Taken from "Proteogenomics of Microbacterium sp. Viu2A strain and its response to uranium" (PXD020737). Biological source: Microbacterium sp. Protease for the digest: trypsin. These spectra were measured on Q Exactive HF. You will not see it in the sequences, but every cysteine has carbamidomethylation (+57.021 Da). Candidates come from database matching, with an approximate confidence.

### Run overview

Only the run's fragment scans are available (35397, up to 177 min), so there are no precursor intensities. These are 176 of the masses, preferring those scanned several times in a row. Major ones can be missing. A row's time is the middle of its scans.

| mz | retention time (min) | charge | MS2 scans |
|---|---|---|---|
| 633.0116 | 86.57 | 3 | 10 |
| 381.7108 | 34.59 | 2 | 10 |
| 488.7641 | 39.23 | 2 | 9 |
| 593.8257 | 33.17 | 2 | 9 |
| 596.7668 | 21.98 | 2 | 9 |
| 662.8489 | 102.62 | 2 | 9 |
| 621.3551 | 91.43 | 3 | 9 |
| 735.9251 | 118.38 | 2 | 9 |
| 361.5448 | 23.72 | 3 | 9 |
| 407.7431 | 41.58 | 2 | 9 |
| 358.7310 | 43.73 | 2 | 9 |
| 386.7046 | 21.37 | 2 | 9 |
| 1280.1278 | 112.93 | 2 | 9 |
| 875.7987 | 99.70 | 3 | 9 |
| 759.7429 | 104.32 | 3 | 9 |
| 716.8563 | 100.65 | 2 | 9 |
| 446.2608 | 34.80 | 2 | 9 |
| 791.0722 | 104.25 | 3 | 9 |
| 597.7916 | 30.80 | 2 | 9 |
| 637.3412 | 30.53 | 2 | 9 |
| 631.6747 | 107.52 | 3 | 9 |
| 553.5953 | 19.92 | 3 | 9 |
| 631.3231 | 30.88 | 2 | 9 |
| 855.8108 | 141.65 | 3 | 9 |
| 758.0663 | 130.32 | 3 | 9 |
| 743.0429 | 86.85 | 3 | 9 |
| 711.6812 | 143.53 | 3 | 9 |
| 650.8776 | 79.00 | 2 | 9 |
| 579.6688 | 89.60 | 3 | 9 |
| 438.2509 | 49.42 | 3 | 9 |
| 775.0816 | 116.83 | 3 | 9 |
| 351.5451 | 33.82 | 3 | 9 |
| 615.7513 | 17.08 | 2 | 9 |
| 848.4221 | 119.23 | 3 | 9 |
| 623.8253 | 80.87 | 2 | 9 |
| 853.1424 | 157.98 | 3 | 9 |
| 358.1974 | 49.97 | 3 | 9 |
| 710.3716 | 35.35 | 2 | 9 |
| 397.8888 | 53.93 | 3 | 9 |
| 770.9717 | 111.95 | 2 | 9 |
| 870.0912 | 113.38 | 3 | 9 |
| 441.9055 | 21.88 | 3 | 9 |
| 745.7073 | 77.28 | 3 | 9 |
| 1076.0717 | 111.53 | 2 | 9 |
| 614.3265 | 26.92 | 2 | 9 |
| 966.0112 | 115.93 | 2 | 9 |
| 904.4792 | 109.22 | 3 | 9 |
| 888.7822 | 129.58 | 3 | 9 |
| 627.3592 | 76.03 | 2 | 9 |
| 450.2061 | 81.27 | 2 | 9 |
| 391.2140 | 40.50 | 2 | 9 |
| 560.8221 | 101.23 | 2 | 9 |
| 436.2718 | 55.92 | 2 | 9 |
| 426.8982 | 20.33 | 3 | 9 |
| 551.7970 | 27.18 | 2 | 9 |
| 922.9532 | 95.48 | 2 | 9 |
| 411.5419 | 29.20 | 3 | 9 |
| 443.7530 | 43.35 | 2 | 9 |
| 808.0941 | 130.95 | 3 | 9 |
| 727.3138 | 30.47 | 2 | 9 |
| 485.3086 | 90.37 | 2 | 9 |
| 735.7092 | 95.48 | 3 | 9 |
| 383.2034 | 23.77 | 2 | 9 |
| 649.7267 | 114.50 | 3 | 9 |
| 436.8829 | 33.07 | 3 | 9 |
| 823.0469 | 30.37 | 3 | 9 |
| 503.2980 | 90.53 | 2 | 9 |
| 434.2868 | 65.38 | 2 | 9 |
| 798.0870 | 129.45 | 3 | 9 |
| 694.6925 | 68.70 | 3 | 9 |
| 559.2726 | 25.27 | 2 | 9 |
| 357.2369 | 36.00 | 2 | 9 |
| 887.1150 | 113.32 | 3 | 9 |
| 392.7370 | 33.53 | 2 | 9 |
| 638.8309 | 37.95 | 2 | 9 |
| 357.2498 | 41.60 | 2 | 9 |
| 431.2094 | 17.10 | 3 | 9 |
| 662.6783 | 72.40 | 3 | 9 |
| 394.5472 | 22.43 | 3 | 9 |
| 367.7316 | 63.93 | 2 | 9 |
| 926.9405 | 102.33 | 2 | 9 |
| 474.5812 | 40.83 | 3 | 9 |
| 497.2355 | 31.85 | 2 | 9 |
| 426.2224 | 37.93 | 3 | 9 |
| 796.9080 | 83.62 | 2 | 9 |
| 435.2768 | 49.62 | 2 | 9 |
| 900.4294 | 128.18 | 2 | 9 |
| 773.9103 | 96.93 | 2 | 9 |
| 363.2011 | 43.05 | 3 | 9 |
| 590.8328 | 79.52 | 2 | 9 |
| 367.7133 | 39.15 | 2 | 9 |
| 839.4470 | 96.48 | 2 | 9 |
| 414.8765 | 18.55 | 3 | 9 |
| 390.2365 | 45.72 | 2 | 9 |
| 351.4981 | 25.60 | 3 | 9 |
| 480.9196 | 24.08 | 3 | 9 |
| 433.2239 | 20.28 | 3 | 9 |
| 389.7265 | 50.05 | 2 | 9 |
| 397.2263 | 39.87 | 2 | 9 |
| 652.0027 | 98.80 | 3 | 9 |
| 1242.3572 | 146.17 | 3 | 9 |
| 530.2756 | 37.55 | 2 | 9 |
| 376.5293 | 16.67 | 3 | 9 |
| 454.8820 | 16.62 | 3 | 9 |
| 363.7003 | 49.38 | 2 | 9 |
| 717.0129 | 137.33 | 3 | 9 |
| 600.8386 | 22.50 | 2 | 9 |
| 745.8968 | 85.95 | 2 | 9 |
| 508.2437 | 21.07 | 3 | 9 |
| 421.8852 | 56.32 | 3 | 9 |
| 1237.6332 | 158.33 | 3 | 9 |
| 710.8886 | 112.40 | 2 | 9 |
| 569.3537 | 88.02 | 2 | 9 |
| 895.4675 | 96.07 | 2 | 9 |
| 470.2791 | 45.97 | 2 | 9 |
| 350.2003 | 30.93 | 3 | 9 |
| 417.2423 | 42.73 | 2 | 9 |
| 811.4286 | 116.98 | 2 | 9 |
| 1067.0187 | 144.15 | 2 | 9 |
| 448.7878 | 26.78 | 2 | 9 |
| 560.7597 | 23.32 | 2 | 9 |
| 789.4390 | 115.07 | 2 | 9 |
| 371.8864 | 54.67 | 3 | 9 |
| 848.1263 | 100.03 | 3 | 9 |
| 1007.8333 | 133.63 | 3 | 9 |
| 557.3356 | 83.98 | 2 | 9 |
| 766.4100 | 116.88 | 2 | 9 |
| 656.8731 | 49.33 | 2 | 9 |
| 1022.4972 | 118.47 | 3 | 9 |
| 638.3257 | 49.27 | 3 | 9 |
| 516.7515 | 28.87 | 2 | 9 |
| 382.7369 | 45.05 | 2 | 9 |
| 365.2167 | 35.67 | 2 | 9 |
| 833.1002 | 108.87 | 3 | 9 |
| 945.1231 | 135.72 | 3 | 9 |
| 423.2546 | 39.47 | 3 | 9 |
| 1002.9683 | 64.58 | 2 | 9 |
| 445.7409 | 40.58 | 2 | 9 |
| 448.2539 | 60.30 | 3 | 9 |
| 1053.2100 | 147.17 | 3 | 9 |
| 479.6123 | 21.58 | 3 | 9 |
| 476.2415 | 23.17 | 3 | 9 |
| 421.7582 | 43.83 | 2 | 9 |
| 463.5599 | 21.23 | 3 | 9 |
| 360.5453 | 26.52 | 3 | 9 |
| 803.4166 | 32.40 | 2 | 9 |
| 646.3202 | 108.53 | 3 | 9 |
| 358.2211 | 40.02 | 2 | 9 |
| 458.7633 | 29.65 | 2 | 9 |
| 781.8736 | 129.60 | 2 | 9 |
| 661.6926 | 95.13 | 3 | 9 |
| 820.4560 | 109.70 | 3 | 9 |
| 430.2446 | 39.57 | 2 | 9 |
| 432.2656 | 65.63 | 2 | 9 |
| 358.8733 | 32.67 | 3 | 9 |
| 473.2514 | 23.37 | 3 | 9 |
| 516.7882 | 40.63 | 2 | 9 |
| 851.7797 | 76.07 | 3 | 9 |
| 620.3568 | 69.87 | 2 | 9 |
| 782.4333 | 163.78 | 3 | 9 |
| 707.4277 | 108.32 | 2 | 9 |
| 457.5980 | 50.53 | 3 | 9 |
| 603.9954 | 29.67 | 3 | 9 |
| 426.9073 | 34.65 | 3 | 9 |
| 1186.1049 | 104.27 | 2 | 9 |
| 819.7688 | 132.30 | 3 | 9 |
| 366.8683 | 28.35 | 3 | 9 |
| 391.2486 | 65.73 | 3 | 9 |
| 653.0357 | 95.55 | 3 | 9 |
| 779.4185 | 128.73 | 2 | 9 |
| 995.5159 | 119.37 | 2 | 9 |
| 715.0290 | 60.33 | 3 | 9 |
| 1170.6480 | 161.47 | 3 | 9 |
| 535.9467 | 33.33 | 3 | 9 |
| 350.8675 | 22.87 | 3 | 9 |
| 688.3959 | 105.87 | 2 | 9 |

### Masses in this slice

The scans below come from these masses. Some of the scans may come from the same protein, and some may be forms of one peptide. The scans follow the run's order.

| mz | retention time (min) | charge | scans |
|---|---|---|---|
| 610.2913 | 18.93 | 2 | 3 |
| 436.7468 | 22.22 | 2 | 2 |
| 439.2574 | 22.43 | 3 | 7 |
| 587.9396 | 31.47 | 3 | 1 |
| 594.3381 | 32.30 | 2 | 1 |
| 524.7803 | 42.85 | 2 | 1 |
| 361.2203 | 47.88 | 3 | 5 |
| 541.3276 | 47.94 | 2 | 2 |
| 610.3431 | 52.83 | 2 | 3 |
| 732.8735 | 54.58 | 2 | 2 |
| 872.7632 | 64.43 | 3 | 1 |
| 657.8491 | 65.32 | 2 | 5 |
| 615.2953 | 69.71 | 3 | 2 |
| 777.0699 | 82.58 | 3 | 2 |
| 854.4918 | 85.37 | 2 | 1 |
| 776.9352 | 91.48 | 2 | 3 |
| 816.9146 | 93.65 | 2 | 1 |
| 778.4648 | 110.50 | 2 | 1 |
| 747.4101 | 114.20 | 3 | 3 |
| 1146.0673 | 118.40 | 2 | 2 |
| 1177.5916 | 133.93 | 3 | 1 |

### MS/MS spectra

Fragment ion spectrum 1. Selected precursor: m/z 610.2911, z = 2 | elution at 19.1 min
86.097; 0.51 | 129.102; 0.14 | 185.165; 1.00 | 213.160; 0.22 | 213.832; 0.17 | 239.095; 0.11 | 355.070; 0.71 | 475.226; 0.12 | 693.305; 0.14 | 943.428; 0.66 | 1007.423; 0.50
Labelled peaks: y4 475.226; y6 +AM[+15.9949] 693.305; y10 1007.423; b2 +LV 213.160; y10-CH4SO 943.428; a2 185.165; L/I immonium 86.097
Possible peptides:
1. LVGGEAAM[+15.9949]DNAR: 90%
From: Acyl-CoA dehydrogenase family protein (NMQ05_09255, A0ACD4B1F0, Microbacterium maritypicum)

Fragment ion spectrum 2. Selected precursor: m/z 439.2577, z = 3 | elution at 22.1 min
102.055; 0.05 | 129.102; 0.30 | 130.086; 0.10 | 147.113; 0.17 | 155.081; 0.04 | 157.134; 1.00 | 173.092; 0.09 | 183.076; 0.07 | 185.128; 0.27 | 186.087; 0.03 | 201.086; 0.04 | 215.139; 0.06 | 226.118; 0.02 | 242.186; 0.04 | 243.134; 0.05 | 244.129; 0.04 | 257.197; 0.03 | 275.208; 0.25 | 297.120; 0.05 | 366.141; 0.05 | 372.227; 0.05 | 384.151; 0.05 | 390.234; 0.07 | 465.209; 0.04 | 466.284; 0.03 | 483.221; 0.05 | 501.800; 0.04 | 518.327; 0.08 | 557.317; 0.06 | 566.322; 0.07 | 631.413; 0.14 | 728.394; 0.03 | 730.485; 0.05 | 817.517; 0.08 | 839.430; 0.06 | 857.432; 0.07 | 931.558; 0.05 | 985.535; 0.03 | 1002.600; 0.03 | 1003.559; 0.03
Labelled peaks: y1 +K 147.113; y2 +K 275.208; y3 +D 390.234; y4 +K 518.327; y5 +L 631.413; y6 +V 730.485; y7 +S 817.517; y8 +N 931.558; y8++ 466.284; y9 +A 1002.600; y9++ 501.800; y10++ +E 566.322; b2 +AL 185.128; y1-H2O 129.102; y1-NH3 130.086; y2-H2O 257.197; y3-H2O 372.227; y10-H2O++ 557.317; a2 157.134; int EA-CO 173.092; int EA-H2O 183.076; int AN 186.087; int EA 201.086; int LE-CO 215.139; int LK 242.186; int LE 243.134; int KD 244.129; E immonium 102.055
Possible peptides:
1. ALEANSVLKDKK: 99%
From: Iron-siderophore ABC transporter substrate-binding protein (PWF71_01890, A0AAJ6APB2, Microbacterium maritypicum)

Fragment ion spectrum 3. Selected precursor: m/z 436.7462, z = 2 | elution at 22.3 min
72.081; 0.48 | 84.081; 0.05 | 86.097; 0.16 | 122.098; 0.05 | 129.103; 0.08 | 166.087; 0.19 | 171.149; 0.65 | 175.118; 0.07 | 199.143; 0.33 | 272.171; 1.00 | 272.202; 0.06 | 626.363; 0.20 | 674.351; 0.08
Labelled peaks: y1 +R 175.118; y2 +P 272.171; y6 674.351; b2 +VV 199.143; a2 171.149; V immonium 72.081
Possible peptides:
1. VVVSTDPR: 90%
From: Cache domain-containing protein (F6W70_02270, A0AAD3X4M2, Microbacterium maritypicum)

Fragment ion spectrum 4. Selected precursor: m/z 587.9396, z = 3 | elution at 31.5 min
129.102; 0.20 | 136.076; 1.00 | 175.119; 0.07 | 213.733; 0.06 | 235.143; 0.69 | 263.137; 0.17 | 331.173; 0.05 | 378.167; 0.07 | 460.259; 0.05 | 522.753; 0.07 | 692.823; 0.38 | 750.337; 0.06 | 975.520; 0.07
Labelled peaks: y1 +R 175.119; y3 +RE 460.259; y9++ 522.753; y13++ 692.823; y14++ +D 750.337; b2 +YV 263.137; b3 +D 378.167; a2 235.143; Y immonium 136.076
Possible peptides:
1. YVDPAGDTAPEADRER: 90%
From: DNA topoisomerase (PWF71_09225, A0AAJ5V6L3, Microbacterium maritypicum)

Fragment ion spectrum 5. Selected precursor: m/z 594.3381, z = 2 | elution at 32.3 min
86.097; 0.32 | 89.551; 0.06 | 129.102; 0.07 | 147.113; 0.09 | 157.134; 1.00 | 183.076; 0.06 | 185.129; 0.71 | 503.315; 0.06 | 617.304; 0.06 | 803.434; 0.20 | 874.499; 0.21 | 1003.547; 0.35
Against scan 2, the neutral mass is about 128.09 Da lighter. Recurring here: scan 2's b2 and y1. Shifted by that mass: that scan's y5 to 503.315 (y4 here), y9 to 874.499 (y8 here).
Labelled peaks: y1 +K 147.113; y4 +LKD 503.315; y8 874.499; y9 +E 1003.547; b2 +AL 185.129; y1-H2O 129.102; a2 157.134; L/I immonium 86.097
Possible peptides:
1. ALEANSVLKDK: 90%
From: Iron-siderophore ABC transporter substrate-binding protein (PWF71_01890, A0AAJ6APB2, Microbacterium maritypicum)

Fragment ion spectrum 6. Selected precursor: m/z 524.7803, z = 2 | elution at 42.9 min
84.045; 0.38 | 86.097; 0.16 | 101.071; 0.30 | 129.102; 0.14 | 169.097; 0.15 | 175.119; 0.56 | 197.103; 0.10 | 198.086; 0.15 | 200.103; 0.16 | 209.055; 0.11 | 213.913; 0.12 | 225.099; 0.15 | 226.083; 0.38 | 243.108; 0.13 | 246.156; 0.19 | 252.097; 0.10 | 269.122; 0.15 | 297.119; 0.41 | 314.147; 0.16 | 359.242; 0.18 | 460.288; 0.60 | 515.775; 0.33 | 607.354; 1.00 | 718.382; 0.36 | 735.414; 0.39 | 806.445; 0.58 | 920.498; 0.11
Labelled peaks: y1 +R 175.119; y2 +A 246.156; y3 +L 359.242; y4 +T 460.288; y5 +F 607.354; y6 +Q 735.414; y7 +A 806.445; y8 +N 920.498; b2 +QN 243.108; b3 +A 314.147; y6-NH3 718.382; b2-H2O 225.099; b2-NH3 226.083; b3-NH3 297.119; a1 101.071; precursor-H2O++ 515.775; int AQ 200.103; Q-NH3 immonium 84.045; L/I immonium 86.097
Possible peptides:
1. QNAQFTLAR: 99%
From: Acyl-CoA dehydrogenase family protein (NMQ05_09255, A0ACD4B1F0, Microbacterium maritypicum)

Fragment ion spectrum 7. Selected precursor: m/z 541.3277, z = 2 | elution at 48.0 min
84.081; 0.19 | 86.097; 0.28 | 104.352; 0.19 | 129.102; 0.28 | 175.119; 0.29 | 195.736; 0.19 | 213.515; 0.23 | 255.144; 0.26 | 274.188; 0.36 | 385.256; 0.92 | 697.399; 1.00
Labelled peaks: y1 +R 175.119; y3 +LP 385.256; b5 697.399; y2-NH3 255.144; L/I immonium 86.097
Possible peptides:
1. MRPRRLPR: 50%
From: Type II secretion system protein GspF domain-containing protein (MLI01_05030, A0A4Y4B1L5, Microbacterium maritypicum), if the peptide is right

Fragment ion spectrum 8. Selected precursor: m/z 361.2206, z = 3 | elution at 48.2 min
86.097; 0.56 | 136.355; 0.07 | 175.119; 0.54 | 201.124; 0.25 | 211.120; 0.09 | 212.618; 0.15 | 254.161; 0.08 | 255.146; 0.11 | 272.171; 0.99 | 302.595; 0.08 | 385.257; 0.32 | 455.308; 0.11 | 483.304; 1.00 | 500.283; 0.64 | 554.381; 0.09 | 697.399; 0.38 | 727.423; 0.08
Labelled peaks: y1 +R 175.119; y2 +P 272.171; y4 +EV 500.283; b2 +LS 201.124; y2-H2O 254.161; y2-NH3 255.146; L/I immonium 86.097
Possible peptides:
1. LSALPVEVPR selected as M+1: 85%

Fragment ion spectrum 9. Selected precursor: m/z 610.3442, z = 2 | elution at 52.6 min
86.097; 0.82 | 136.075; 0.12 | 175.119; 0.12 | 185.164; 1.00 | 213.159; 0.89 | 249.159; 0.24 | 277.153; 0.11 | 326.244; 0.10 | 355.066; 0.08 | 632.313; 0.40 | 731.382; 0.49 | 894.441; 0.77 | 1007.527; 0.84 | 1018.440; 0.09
Labelled peaks: y1 +R 175.119; y5 632.313; y6 +V 731.382; y7 +Y 894.441; y8 +L 1007.527; b2 +IV 213.159; b3 +L 326.244; a2 185.164; int LY-CO 249.159; int LY 277.153; L/I immonium 86.097; Y immonium 136.075
Possible peptides:
1. IVLYVNQNTR: 99%
From: CDP-glycerol glycerophosphotransferase family protein (NMQ05_11555, A0ACD4B2J5, Microbacterium maritypicum)

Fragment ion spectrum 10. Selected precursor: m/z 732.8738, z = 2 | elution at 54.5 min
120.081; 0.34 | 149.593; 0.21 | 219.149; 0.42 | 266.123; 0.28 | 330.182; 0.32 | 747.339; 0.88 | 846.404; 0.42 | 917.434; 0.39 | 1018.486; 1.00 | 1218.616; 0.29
Labelled peaks: y7 747.339; y8 +V 846.404; y9 +A 917.434; y10 +T 1018.486; y12 +TV 1218.616; b3-H2O 330.182; a2 219.149; F immonium 120.081
Possible peptides:
1. FVTVTAVTGNENGR: 90%
From: Acyl-CoA dehydrogenase family protein (NMQ05_09255, A0ACD4B1F0, Microbacterium maritypicum)

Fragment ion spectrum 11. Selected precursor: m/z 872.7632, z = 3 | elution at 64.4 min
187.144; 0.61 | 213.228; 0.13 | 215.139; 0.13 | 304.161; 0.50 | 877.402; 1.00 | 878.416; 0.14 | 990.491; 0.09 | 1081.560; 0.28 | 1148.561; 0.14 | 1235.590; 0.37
Labelled peaks: y2 +ER 304.161; y7 877.402; y8 +L 990.491; y10 +GT 1148.561; y11 +S 1235.590; b2 +TI 215.139; b10 1081.560; a2 187.144
Possible peptides:
1. TIEIGRPQADHYSGTLPYTPDER: 90%
From: CDP-glycerol glycerophosphotransferase family protein (NMQ05_11555, A0ACD4B2J5, Microbacterium maritypicum)

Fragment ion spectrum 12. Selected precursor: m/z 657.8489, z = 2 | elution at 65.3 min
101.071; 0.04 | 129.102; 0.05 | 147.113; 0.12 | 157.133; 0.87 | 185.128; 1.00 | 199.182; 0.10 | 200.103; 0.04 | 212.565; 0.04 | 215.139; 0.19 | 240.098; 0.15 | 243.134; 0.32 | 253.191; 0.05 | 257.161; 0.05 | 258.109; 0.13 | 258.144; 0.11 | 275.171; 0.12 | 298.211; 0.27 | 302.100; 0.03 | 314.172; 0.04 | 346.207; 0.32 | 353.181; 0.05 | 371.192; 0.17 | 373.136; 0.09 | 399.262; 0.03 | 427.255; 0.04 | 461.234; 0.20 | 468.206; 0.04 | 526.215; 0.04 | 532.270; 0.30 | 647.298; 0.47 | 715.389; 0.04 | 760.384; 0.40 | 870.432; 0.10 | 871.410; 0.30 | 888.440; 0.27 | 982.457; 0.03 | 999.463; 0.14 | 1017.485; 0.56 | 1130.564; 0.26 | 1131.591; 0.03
Labelled peaks: y1 +K 147.113; y2 +Q 275.171; y3 +A 346.207; y4 +D 461.234; y5 +A 532.270; y6 +D 647.298; y7 +L 760.384; y8 +Q 888.440; y9 +E 1017.485; y10 +I 1130.564; b2 +AL 185.128; b3 +I 298.211; b4 +E 427.255; y1-H2O 129.102; y2-H2O 257.161; y2-NH3 258.144; y8-H2O 870.432; y8-NH3 871.410; y9-H2O 999.463; a2 157.133; a4 399.262; int AQ 200.103; int IE-CO 215.139; int EQ-H2O 240.098; int IE 243.134; int EQ 258.109; int DAD 302.100; int IEQ-H2O 353.181; int IEQ 371.192; int DADA 373.136; Q immonium 101.071
Possible peptides:
1. ALIEQLDADAQK: 99%
From: Iron-siderophore ABC transporter substrate-binding protein (PWF71_01890, A0AAJ6APB2, Microbacterium maritypicum)

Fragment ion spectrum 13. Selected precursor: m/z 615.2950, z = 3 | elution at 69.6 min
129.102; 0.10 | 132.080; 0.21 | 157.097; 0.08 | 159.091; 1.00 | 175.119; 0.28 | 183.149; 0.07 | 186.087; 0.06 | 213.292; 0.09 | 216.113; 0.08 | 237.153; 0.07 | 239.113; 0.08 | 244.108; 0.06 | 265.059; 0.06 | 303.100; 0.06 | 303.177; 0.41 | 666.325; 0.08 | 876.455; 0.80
Labelled peaks: y1 +R 175.119; y3 +GA 303.177; y6 +TFD 666.325; y8 +PL 876.455; b2 +VG 157.097; a2 129.102; int NA 186.087; int GW-CO 216.113; int TH 239.113; int GW 244.108; W immonium 159.091
Possible peptides:
1. VGWNASDTHPLTFDGAR: 90%
From: Acyl-CoA dehydrogenase family protein (NMQ05_09255, A0ACD4B1F0, Microbacterium maritypicum)

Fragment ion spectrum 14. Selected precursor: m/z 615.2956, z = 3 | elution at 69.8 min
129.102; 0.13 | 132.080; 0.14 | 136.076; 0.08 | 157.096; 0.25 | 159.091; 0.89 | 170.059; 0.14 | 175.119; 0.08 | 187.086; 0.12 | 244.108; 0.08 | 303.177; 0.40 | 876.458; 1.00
Same precursor as scan 13 and at about the same time. Recurring here: that scan's b2, y1, y3 and y8.
Labelled peaks: y1 +R 175.119; y3 +GA 303.177; y8 876.458; b2 +VG 157.096; a2 129.102; int GW 244.108; W immonium 159.091
Possible peptides:
1. VGWNASDTHPLTFDGAR: 90%
From: Acyl-CoA dehydrogenase family protein (NMQ05_09255, A0ACD4B1F0, Microbacterium maritypicum)

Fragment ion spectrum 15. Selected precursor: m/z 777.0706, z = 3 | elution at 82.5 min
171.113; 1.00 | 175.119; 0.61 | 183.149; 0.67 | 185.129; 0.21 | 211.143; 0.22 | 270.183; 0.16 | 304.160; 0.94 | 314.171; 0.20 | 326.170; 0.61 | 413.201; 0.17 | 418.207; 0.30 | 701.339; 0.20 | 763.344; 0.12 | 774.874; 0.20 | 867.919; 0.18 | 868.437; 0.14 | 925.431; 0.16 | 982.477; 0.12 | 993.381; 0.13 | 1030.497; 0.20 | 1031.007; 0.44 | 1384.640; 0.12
Labelled peaks: y1 +R 175.119; y2 +E 304.160; y12++ 701.339; y13++ +F 774.874; y15++ +SV 867.919; y16++ +D 925.431; y18++ +PL 1030.497; b2 +AV 171.113; b3 +V 270.183; y12-NH3 1384.640; int PL-CO 183.149; int PL 211.143; int PLD 326.170; int PLDS 413.201; y18++ M+1 1031.007
Possible peptides:
1. AVVPLDSVFPQGVTSEQRDER: 90%
From: endopeptidase La (F6W70_05640, A0AAD3X6D0, Microbacterium maritypicum)

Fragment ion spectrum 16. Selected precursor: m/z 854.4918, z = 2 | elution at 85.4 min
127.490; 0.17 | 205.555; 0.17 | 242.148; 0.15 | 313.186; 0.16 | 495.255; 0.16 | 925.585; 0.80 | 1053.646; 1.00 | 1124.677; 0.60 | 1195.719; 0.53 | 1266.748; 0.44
Labelled peaks: y8 925.585; y10 +GA 1053.646; y11 +A 1124.677; y12 +A 1195.719; y13 +A 1266.748; b5-H2O 495.255; int IQ 242.148; int AIQ 313.186
Possible peptides:
1. EAIQAAAGAPVQLTVLR: 90%
From: endopeptidase La (F6W70_05640, A0AAD3X6D0, Microbacterium maritypicum)

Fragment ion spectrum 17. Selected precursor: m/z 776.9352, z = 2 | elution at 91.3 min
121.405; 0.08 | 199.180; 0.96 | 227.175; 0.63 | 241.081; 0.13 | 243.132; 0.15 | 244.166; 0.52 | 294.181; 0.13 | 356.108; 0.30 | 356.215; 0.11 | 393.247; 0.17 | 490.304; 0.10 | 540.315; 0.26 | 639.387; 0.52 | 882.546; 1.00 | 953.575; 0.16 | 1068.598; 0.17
Labelled peaks: y2 +PK 244.166; y4 +FV 490.304; y7++ +PVV 393.247; y8 +P 882.546; y9 +A 953.575; y10 +D 1068.598; b2 +LL 227.175; b3 +E 356.215; a2 199.180; int LE 243.132; int PPV 294.181; int PPVVF 540.315; int PPVVFV 639.387
Possible peptides:
1. LLEEDAPPVVFVPK: 99%
From: CDP-glycerol glycerophosphotransferase family protein (NMQ05_11555, A0ACD4B2J5, Microbacterium maritypicum)

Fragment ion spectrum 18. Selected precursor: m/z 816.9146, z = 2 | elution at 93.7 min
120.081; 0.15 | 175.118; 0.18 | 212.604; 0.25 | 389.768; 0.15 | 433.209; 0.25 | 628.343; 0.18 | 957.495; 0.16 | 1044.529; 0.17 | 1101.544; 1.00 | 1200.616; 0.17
Labelled peaks: y1 +R 175.118; y5 628.343; y8 +TLD 957.495; y9 +S 1044.529; y10 +G 1101.544; y11 +V 1200.616; b4 433.209; F immonium 120.081
Possible peptides:
1. FGIDVGSTLDNPELR: 90%
From: Sensor-like histidine kinase SenX3 (MLI01_05360, A0A4Y4B1J4, Microbacterium maritypicum)

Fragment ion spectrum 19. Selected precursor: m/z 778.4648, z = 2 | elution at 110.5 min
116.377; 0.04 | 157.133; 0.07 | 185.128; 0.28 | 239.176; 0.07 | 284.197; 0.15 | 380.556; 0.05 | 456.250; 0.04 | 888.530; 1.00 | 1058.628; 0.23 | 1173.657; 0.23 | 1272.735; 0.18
Labelled peaks: y8 888.530; y10 +GI 1058.628; y11 +D 1173.657; y12 +V 1272.735; b2 +IA 185.128; b3 +V 284.197; a2 157.133
Possible peptides:
1. IAVVDGIPVIAYGIR: 90%
From: Thymidine kinase (F6W70_03535, A0AAD3ZZB1, Microbacterium maritypicum)

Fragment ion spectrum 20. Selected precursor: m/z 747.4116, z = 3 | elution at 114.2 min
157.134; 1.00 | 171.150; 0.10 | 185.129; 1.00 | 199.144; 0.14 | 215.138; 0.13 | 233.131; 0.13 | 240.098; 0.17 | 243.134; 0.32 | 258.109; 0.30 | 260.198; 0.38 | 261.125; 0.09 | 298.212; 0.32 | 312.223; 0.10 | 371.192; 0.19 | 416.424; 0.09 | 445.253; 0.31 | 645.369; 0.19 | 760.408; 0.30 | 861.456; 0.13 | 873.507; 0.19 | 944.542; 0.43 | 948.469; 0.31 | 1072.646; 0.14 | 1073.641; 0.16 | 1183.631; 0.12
Against scan 12, this peptide measures about 925.53 Da heavier. Shared peaks include that scan's b2 and b3. Shifted by that mass: scan 12's y1 to 1072.646 (y10 here).
Labelled peaks: y2 +LK 260.198; y8 873.507; y9 +A 944.542; y10 +K 1072.646; b2 +AL 185.129; b3 +I 298.212; y4-NH3++ 215.138; a2 157.134; int EQ-H2O 240.098; int IE 243.134; int EQ 258.109; int IEQ 371.192; y10 M+1 1073.641
Possible peptides:
1. ALIEQLDADAQKALEANSVLK: 90%
From: Iron-siderophore ABC transporter substrate-binding protein (PWF71_01890, A0AAJ6APB2, Microbacterium maritypicum)

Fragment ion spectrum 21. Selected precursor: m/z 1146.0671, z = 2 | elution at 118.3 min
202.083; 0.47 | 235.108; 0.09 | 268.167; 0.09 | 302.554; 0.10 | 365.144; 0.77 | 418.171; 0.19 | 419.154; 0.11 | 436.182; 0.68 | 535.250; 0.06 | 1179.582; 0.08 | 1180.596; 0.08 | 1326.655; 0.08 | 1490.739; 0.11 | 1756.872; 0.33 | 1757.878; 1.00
Labelled peaks: y10 1179.582; y11 +F 1326.655; y15 1756.872; b2 +SN 202.083; b3 +Y 365.144; b4 +A 436.182; b5 +V 535.250; b4-H2O 418.171; b4-NH3 419.154; int YA 235.108; int AVP 268.167
Possible peptides:
1. SNYAVPGLYFYDNDVIEIAK: 90%
From: Glucose-1-phosphate thymidylyltransferase RfbA (rfbA, A0ACD4B2Y3, Microbacterium maritypicum)

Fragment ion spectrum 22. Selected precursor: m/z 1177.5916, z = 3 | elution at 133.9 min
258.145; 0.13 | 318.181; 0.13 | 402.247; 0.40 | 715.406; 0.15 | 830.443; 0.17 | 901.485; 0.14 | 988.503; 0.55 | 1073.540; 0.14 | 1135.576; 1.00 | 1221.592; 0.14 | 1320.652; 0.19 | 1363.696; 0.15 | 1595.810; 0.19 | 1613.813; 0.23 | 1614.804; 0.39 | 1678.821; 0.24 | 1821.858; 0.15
Labelled peaks: none made
Possible peptides: not identified
Several fragments fit a peptide of similar m/z: DLYEKPNNVFVAGFIGSPAM[+15.9949]NLFSADLAEGGIR, 3+, precursor 1176.92. Ions: y4 402.247; y7 715.406; y8 830.443; y10 988.503; y11 1135.576

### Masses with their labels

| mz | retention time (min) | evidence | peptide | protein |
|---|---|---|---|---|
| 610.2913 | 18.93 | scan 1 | LVGGEAAM[+15.9949]DNAR | Acyl-CoA dehydrogenase family protein (A0ACD4B1F0) |
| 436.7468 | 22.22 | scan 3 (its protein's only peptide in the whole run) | VVVSTDPR | Cache domain-containing protein (A0AAD3X4M2) (rests on one peptide) |
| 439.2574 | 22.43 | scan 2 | ALEANSVLKDKK | Iron-siderophore ABC transporter substrate-binding protein (A0AAJ6APB2) |
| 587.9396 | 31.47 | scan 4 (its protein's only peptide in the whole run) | YVDPAGDTAPEADRER | DNA topoisomerase (A0AAJ5V6L3) (rests on one peptide) |
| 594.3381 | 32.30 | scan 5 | ALEANSVLKDK | Iron-siderophore ABC transporter substrate-binding protein (A0AAJ6APB2) |
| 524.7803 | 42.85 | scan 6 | QNAQFTLAR | Acyl-CoA dehydrogenase family protein (A0ACD4B1F0) |
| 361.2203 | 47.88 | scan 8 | LSALPVEVPR selected as M+1 | - |
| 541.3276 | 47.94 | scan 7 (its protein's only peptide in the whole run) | MRPRRLPR (only a guess) | Type II secretion system protein GspF domain-containing protein (A0A4Y4B1L5), if the peptide is right (rests on one peptide) |
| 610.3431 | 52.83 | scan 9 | IVLYVNQNTR | CDP-glycerol glycerophosphotransferase family protein (A0ACD4B2J5) |
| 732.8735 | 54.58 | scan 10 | FVTVTAVTGNENGR | Acyl-CoA dehydrogenase family protein (A0ACD4B1F0) |
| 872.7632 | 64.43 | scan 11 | TIEIGRPQADHYSGTLPYTPDER | CDP-glycerol glycerophosphotransferase family protein (A0ACD4B2J5) |
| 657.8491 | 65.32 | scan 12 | ALIEQLDADAQK | Iron-siderophore ABC transporter substrate-binding protein (A0AAJ6APB2) |
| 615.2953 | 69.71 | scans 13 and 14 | VGWNASDTHPLTFDGAR | Acyl-CoA dehydrogenase family protein (A0ACD4B1F0) |
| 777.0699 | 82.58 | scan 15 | AVVPLDSVFPQGVTSEQRDER | endopeptidase La (A0AAD3X6D0) |
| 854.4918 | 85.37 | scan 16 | EAIQAAAGAPVQLTVLR | endopeptidase La (A0AAD3X6D0) |
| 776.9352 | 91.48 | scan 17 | LLEEDAPPVVFVPK | CDP-glycerol glycerophosphotransferase family protein (A0ACD4B2J5) |
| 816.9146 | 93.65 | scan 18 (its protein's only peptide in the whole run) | FGIDVGSTLDNPELR | Sensor-like histidine kinase SenX3 (A0A4Y4B1J4) (rests on one peptide) |
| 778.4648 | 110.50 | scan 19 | IAVVDGIPVIAYGIR | Thymidine kinase (A0AAD3ZZB1) |
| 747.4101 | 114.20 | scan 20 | ALIEQLDADAQKALEANSVLK | Iron-siderophore ABC transporter substrate-binding protein (A0AAJ6APB2) |
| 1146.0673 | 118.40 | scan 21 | SNYAVPGLYFYDNDVIEIAK | rfbA |
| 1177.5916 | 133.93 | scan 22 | unlabelled | - |

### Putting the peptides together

- Scans 1, 6, 10, 13 and 14: 4 peptides of Acyl-CoA dehydrogenase family protein (NMQ05_09255, A0ACD4B1F0, Microbacterium maritypicum). These scans cover residues 166-179, 203-219, 280-288 and 322-333 of its 382 residues.
- Scans 2, 5, 12 and 20: 4 peptides of Iron-siderophore ABC transporter substrate-binding protein (PWF71_01890, A0AAJ6APB2, Microbacterium maritypicum). These scans cover residues 187-210 of its 341 residues.
- Scans 9, 11 and 17: 3 peptides of CDP-glycerol glycerophosphotransferase family protein (NMQ05_11555, A0ACD4B2J5, Microbacterium maritypicum). These scans cover residues 87-100, 115-124 and 184-206 of its 427 residues.
- Scans 15 and 16: 2 peptides of endopeptidase La (F6W70_05640, A0AAD3X6D0, Microbacterium maritypicum). These scans cover residues 103-123 and 188-204 of its 363 residues.